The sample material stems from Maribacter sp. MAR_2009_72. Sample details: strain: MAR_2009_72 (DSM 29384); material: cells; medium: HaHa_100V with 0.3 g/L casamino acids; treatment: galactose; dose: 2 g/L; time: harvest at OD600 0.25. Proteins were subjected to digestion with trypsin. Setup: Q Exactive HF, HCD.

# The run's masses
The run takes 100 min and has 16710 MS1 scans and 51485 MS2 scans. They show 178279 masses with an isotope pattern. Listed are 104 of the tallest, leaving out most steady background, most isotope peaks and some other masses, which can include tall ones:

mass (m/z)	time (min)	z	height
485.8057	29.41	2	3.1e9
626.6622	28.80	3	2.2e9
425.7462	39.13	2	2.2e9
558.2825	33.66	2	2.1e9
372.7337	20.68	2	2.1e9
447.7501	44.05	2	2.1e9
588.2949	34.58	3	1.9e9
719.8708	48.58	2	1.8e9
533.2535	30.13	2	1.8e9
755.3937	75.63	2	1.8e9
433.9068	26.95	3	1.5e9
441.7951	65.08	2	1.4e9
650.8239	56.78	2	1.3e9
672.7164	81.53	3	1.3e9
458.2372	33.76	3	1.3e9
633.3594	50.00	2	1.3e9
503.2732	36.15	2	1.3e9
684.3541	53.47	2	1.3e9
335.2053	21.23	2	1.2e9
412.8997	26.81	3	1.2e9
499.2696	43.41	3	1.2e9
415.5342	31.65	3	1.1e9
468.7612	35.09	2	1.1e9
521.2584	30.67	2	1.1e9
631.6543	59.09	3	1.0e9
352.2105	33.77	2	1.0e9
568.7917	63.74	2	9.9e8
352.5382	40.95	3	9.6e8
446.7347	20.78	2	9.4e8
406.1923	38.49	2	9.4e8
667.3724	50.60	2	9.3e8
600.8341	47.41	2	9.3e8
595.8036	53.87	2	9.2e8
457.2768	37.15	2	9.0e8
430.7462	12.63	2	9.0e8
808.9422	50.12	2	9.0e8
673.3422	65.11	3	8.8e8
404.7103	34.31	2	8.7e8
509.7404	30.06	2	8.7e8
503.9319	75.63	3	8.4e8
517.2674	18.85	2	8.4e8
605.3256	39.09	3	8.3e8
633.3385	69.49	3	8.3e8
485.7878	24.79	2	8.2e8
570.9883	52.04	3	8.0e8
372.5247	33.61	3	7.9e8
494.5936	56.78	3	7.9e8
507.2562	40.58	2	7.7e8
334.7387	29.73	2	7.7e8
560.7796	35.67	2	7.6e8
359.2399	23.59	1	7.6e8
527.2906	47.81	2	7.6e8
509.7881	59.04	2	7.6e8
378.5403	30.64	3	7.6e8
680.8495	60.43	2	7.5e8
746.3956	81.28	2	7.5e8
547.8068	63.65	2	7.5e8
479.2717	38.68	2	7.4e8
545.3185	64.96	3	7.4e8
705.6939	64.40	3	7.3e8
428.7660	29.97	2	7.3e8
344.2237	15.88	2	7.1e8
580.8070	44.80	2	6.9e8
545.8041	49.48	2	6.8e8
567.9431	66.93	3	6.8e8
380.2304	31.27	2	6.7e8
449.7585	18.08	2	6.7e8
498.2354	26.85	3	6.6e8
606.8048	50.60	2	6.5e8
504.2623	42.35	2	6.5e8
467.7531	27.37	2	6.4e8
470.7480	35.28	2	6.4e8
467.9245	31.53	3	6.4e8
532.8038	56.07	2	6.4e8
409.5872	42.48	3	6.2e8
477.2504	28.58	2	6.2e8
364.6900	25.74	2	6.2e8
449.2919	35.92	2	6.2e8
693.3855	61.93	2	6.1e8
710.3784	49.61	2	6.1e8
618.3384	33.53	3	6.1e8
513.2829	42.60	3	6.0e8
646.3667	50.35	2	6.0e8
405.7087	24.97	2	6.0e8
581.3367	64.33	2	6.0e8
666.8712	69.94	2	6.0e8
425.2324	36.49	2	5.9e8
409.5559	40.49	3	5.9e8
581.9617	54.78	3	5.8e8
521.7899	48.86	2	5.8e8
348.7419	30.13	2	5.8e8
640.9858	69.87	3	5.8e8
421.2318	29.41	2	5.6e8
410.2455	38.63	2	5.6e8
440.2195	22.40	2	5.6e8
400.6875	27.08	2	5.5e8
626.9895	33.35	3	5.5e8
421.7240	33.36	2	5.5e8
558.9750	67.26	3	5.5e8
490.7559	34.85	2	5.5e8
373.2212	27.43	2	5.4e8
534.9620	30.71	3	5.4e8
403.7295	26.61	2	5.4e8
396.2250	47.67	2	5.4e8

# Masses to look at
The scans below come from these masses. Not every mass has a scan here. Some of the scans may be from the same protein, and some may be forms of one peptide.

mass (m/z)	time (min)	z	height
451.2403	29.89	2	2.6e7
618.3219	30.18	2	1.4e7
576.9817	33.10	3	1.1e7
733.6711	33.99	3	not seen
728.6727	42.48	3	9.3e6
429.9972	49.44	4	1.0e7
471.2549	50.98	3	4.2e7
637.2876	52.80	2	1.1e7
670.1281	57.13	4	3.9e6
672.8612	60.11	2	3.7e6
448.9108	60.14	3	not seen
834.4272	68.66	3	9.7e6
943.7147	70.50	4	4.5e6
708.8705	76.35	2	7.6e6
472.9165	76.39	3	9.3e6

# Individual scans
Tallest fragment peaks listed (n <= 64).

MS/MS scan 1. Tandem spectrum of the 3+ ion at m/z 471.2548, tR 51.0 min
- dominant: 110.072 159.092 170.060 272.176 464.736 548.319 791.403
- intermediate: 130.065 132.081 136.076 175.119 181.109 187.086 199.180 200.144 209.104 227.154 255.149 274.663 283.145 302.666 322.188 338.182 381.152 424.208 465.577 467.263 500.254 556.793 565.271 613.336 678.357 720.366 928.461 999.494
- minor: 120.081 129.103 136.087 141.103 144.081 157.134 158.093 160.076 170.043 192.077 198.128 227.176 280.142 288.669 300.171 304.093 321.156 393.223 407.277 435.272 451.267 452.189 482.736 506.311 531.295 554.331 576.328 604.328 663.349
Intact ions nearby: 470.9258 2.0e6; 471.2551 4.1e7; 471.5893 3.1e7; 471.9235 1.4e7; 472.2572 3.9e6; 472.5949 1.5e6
Interpretation: WILAHAGDPLYR
Chance of being right: 99%
Peak identities: immonium H (110.07); immonium Y (136.08); y_1-NH3 (158.09); immonium W (159.09); y_1 (175.12); internal-AH-CO (181.11); internal-IL-CO (199.18); internal-AH (209.10); internal-IL (227.18); a_2 (272.18); y_4++ (274.66); internal-AHA (280.14); b_2 (300.17); y_2-NH3 (321.16); internal-LAH (322.19); y_2 (338.18); internal-HAGD (381.15); internal-LAHA (393.22); internal-ILAH (435.27); y_3 (451.27); y_8++ (464.74); precursor-NH3+++ (465.58); y_9++ (500.25); y_4-NH3 (531.30); y_4 (548.32); y_10++ (556.79); y_11-H2O++ (604.33); y_11++ (613.34); y_5 (663.35); y_6 (720.37); y_7 (791.40); y_8 (928.46); y_9 (999.49)

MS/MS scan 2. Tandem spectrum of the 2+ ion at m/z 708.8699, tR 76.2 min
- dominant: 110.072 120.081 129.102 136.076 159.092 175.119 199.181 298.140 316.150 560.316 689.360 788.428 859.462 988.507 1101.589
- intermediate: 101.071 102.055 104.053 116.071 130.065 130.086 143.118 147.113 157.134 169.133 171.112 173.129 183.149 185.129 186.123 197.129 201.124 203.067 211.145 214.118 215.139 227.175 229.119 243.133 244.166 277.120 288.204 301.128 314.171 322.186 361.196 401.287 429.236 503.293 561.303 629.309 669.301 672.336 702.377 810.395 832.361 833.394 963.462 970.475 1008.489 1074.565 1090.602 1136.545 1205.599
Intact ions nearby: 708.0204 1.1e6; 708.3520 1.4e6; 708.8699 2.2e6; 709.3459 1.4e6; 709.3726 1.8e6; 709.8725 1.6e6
Interpretation: DSIIEAVEGSLQR
Chance of being right: 99%
Peak identities: immonium Q (101.07); immonium E (102.06); y_1 (175.12); b_2 (203.07); b_3-H2O (298.14); internal-IEA (314.17); b_3 (316.15); b_4 (429.24); y_4 (503.29); y_5 (560.32); b_6 (629.31); y_6-NH3 (672.34); y_6 (689.36); y_7 (788.43); y_8 (859.46); y_9 (988.51); y_10 (1101.59)

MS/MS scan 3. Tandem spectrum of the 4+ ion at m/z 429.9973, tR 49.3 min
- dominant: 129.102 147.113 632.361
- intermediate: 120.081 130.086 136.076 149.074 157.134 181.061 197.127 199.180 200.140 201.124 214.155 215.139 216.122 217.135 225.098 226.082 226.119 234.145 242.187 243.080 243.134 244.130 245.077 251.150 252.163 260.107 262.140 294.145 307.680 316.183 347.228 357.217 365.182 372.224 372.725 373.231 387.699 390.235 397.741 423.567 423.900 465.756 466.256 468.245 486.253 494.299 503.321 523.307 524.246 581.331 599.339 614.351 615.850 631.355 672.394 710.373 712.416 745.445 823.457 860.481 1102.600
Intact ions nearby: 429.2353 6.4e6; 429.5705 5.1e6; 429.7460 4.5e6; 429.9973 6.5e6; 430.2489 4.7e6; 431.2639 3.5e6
Interpretation: MQIIKDELLEIKDK via the M+1 peak
Chance of being right: 99%
Peak identities: y_1-H2O (129.10); y_1-NH3 (130.09); y_1 (147.11); b_2-NH3 (243.08); y_2-H2O (244.13); y_4++ (252.16); b_2 (260.11); y_2 (262.14); y_5-H2O++ (307.68); y_3-H2O (372.22); y_6++ (373.23); y_3 (390.24); internal-IKDE (486.25); y_4 (503.32); y_5-H2O (614.35); y_10++ (615.85); y_5 (632.36); y_11++ (672.39); y_6 (745.45); y_9 (1102.60)

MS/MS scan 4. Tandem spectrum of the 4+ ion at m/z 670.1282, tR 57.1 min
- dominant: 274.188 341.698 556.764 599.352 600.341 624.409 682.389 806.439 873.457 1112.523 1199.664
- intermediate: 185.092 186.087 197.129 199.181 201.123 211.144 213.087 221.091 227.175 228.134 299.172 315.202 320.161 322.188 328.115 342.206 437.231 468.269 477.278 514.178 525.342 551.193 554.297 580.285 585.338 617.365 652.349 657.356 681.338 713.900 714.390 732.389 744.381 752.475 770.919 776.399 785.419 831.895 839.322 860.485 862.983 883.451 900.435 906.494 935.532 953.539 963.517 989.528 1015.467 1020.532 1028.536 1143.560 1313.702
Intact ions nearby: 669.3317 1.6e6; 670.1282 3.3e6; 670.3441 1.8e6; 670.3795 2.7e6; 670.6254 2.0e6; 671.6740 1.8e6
Interpretation: KVSPLVQNSIANLNPLEKDSIIER
Chance of being right: 99%
Peak identities: internal-SP (185.09); internal-AN (186.09); internal-II-CO (199.18); internal-SI (201.12); b_2-NH3 (211.14); internal-II (227.18); internal-VQ (228.13); internal-IAN (299.17); b_3 (315.20); b_9-H2O++ (468.27); b_9++ (477.28); b_5 (525.34); y_5-H2O (599.35); y_10++ (600.34); y_5 (617.37); b_6 (624.41); y_11++ (657.36); y_12++ (713.90); y_6-H2O (714.39); y_6 (732.39); b_7 (752.48); y_13++ (770.92); y_14++ (806.44); y_7 (860.49); y_15++ (862.98); y_16++ (906.49); b_9-H2O (935.53); b_9 (953.54); y_17++ (963.52); y_8 (989.53); y_10 (1199.66); y_11 (1313.70)

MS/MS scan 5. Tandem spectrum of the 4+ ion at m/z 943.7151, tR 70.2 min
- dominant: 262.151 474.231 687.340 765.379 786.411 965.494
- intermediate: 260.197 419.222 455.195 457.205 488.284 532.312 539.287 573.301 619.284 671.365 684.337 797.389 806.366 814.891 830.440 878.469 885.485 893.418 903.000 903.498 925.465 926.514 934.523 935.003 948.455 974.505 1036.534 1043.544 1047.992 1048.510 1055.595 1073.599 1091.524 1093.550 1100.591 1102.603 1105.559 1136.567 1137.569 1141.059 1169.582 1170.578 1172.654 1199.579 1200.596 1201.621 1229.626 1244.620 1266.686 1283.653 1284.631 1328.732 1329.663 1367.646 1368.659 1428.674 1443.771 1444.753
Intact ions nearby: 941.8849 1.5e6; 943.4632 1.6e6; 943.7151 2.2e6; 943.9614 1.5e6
Interpretation: NGTTLKEEAVNLGYVSAEDYDNWVKPENMVGSLK via the M+1 peak
Chance of being right: 55%
Peak identities: y_2 (260.20); b_15-H2O++ (786.41); y_9 (974.51); b_10 (1043.54); y_18++ (1047.99); y_19++ (1091.52); y_10 (1102.60); y_20++ (1141.06); y_32+++ (1200.60)

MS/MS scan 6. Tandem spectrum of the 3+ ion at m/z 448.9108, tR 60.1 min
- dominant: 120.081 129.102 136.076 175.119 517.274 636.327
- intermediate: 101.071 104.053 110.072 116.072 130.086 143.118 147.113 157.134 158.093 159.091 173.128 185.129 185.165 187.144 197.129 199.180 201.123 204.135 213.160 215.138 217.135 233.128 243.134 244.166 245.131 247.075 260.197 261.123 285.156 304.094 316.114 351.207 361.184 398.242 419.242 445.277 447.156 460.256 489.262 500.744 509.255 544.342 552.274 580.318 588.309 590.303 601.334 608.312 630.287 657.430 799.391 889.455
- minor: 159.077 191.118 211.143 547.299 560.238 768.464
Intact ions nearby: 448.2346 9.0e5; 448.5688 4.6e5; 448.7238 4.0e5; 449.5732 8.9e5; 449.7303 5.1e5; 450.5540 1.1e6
Interpretation: MDEAIQIVNAIK
Chance of being right: 90%
Peak identities: immonium Q (101.07); immonium M (104.05); y_1-H2O (129.10); y_1-NH3 (130.09); y_1 (147.11); b_2 (247.08); y_2 (260.20); y_4 (445.28); b_4 (447.16); y_5 (544.34); b_5 (560.24); y_6 (657.43); y_7-NH3 (768.46)

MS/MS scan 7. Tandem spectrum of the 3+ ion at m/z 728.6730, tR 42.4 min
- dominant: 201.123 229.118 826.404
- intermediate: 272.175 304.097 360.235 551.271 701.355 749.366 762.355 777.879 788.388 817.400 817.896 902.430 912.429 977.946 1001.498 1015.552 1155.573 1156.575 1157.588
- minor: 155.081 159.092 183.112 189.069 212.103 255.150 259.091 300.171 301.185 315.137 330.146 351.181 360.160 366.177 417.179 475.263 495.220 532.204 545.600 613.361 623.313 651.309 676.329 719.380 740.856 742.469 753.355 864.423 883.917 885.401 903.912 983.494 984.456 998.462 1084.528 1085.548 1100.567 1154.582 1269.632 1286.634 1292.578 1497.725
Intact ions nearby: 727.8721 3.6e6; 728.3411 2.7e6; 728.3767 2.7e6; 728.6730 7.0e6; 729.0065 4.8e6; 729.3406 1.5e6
Interpretation: DLMGDPGPNEGVVNSPEDGRK via the M+1 peak
Chance of being right: 99%
Peak identities: internal-PG (155.08); internal-MG (189.07); a_2 (201.12); internal-PN (212.10); b_2 (229.12); internal-MGD (304.10); y_6++ (351.18); b_3 (360.16); y_3 (360.24); internal-PGPN (366.18); b_4 (417.18); y_4 (475.26); internal-PGPNE (495.22); b_5 (532.20); y_6 (701.36); y_14-NH3++ (740.86); y_14++ (749.37); y_15++ (777.88); y_7 (788.39); y_16-H2O++ (817.40); y_16-NH3++ (817.90); y_16++ (826.40); y_17++ (883.92); y_8-NH3 (885.40); y_8 (902.43); y_18-NH3++ (903.91); y_18++ (912.43); y_19++ (977.95); y_9-H2O (983.49); y_9 (1001.50); y_10 (1100.57); y_11 (1157.59); y_12 (1286.63); y_14 (1497.73)

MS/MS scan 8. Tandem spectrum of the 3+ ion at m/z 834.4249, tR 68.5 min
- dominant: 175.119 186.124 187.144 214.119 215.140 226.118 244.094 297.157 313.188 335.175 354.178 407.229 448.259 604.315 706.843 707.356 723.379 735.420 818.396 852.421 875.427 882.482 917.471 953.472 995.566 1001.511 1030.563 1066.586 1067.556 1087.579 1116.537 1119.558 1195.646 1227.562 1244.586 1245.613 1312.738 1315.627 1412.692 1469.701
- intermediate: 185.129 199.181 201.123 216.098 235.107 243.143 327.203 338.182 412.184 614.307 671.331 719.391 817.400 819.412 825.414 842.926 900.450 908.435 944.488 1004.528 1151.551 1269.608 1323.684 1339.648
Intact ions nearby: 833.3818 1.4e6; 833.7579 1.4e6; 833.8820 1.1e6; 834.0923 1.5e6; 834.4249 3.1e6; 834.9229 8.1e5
Interpretation: ALEKNDFVIGPAQDGGYYLLGMK via the M+2 peak
Chance of being right: 99%
Peak identities: b_2 (185.13); internal-GPA (226.12); internal-PAQ (297.16); y_3 (335.18); internal-GPAQ (354.18); internal-PAQD (412.18); y_4 (448.26); b_6 (671.33); y_13++ (706.84); b_7 (818.40); b_8-NH3 (900.45); b_8 (917.47); y_8 (944.49); y_9 (1001.51); b_9 (1030.56); b_10 (1087.58); y_10 (1116.54); y_11-NH3 (1227.56); y_11 (1244.59); y_12 (1315.63); y_13 (1412.69); y_14 (1469.70)

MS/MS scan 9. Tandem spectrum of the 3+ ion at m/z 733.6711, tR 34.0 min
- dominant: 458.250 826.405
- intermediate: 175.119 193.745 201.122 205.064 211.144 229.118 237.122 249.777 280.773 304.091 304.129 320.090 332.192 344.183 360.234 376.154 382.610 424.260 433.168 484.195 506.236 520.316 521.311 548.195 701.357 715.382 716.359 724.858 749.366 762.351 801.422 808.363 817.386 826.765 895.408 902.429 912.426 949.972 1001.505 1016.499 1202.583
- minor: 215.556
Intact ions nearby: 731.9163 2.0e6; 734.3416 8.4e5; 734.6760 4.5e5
Interpretation: DLM[Oxidation]GDPGPNEGVVNSPEDGRK
Chance of being right: 90%
Peak identities: a_2 (201.12); internal-M[Oxidation]G (205.06); b_2 (229.12); internal-M[Oxidation]GD (320.09); y_3 (360.23); b_3 (376.15); b_4 (433.17); b_5 (548.20); y_6 (701.36); y_14++ (749.37); y_16-H2O++ (817.39); y_16++ (826.41); y_8 (902.43); y_18++ (912.43); y_9 (1001.51)

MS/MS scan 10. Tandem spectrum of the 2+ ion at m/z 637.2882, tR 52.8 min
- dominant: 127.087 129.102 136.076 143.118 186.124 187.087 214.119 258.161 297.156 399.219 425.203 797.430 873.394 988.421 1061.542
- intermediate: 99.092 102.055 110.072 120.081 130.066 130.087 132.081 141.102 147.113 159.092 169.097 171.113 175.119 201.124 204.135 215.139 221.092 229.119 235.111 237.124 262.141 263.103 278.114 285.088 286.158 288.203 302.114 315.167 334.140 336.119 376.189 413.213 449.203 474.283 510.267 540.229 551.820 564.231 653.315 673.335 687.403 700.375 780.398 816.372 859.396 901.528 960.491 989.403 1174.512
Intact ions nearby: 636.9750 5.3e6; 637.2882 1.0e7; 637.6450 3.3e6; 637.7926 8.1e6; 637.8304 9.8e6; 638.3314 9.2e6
Interpretation: VWDGYIDYDK
Chance of being right: 99%
Peak identities: y_1-H2O (129.10); y_1-NH3 (130.09); immonium Y (136.08); y_1 (147.11); immonium W (159.09); a_2 (258.16); y_2 (262.14); b_2 (286.16); internal-DGY (336.12); y_3 (425.20); internal-DGYI (449.20); y_4 (540.23); y_5 (653.32); y_6 (816.37); y_7 (873.39); y_8 (988.42); y_9 (1174.51)
Likely also present: NVTYPPEIWR (2+, m/z 637.83): y_1 (175.12); b_2 (214.12); b_3 (315.17); y_3 (474.28); y_5 (700.38); y_6 (797.43); y_7 (960.49); y_8 (1061.54)

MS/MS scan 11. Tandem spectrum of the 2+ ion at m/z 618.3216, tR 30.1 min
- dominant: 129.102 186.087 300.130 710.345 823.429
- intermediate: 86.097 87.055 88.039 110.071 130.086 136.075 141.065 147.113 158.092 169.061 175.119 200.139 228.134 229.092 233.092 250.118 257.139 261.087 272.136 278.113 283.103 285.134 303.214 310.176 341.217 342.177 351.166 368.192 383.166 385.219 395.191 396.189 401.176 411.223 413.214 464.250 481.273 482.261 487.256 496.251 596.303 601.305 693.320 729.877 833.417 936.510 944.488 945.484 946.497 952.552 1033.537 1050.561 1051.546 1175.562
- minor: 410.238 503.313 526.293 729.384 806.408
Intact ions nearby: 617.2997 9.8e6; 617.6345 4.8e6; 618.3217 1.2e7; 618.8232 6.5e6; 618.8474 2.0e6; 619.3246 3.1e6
Interpretation: ANNLINNATYK
Chance of being right: 99%
Peak identities: immonium L/I (86.10); immonium N (87.06); y_1-H2O (129.10); y_1-NH3 (130.09); immonium Y (136.08); y_1 (147.11); a_2 (158.09); b_2-NH3 (169.06); b_2 (186.09); internal-NL-CO (200.14); internal-NL (228.13); internal-NN (229.09); a_3 (272.14); b_3-NH3 (283.10); b_3 (300.13); y_2 (310.18); internal-NLI (341.22); internal-NNL (342.18); a_4 (385.22); b_4-NH3 (396.19); internal-NNAT (401.18); y_3 (411.22); b_4 (413.21); y_4-H2O (464.25); y_4 (482.26); b_5 (526.29); y_5 (596.30); y_6-NH3 (693.32); y_6 (710.35); y_7-NH3 (806.41); y_7 (823.43); y_8 (936.51); y_9-NH3 (1033.54); y_9 (1050.56)

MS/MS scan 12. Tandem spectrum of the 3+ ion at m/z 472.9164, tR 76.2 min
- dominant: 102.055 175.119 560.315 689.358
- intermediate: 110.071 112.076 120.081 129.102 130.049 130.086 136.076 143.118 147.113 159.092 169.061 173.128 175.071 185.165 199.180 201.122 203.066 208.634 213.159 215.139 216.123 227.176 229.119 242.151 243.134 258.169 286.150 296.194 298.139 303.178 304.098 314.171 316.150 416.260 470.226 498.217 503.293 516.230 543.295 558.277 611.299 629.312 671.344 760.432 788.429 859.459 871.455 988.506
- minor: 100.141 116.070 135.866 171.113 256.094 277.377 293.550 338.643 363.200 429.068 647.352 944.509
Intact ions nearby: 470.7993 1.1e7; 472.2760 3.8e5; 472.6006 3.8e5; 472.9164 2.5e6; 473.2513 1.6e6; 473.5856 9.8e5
The same neutral mass as scan 2, in a different charge state and at about the same time. Recurring here: scan 2's b_6, y_1, y_4, y_5, y_6, y_7, y_8 and y_9.
Interpretation: DSIIEAVEGSLQR
Chance of being right: 99%
Peak identities: immonium E (102.06); internal-AV-CO (143.12); internal-AV (171.11); internal-SI-CO (173.13); a_2 (175.07); y_1 (175.12); internal-II-CO (199.18); internal-SI (201.12); b_2 (203.07); y_3++ (208.63); internal-IE-CO (215.14); internal-II (227.18); internal-VE (229.12); internal-LQ (242.15); internal-IE (243.13); y_2-NH3 (286.15); b_3-H2O (298.14); y_2 (303.18); internal-IEA (314.17); b_3 (316.15); y_3 (416.26); y_4 (503.29); b_5 (558.28); y_5 (560.32); b_6-H2O (611.30); b_6 (629.31); y_6-H2O (671.34); y_6 (689.36); y_7 (788.43); y_8 (859.46); y_9 (988.51)

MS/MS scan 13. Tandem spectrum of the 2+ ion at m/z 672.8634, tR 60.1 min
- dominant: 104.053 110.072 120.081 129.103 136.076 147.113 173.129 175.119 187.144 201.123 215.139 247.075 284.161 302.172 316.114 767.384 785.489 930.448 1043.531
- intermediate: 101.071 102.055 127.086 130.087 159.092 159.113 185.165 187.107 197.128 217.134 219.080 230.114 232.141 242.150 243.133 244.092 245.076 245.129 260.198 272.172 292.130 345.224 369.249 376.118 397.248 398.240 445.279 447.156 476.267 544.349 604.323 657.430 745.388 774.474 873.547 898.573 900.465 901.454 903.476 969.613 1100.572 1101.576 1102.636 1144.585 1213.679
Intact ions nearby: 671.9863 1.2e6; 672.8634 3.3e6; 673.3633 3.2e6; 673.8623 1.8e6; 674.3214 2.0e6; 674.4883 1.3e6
The same neutral mass as scan 6, in a different charge state and at about the same time. Shared peaks include that scan's b_2, b_4, y_1, y_2, y_4, y_5 and y_6.
Interpretation: MDEAIQIVNAIK
Chance of being right: 99%
Peak identities: immonium Q (101.07); immonium E (102.06); immonium M (104.05); y_1-H2O (129.10); y_1-NH3 (130.09); y_1 (147.11); a_2 (219.08); b_2 (247.08); y_2 (260.20); internal-DEA (316.11); b_3 (376.12); internal-IVNA (398.24); y_4 (445.28); b_4 (447.16); y_5 (544.35); y_6 (657.43); y_7 (785.49); y_8 (898.57); y_9 (969.61); y_11 (1213.68)

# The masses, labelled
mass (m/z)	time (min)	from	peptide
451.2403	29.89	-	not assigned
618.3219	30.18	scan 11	ANNLINNATYK
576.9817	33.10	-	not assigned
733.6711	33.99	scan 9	DLM[Oxidation]GDPGPNEGVVNSPEDGRK
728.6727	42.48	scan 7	DLMGDPGPNEGVVNSPEDGRK via the M+1 peak
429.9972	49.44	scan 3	MQIIKDELLEIKDK via the M+1 peak
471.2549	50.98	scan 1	WILAHAGDPLYR
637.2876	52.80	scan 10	VWDGYIDYDK
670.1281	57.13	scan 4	KVSPLVQNSIANLNPLEKDSIIER
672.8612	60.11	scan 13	MDEAIQIVNAIK
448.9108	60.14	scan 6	MDEAIQIVNAIK
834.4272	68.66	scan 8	ALEKNDFVIGPAQDGGYYLLGMK via the M+2 peak
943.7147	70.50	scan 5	NGTTLKEEAVNLGYVSAEDYDNWVKPENMVGSLK via the M+1 peak (uncertain)
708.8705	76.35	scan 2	DSIIEAVEGSLQR
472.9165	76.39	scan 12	DSIIEAVEGSLQR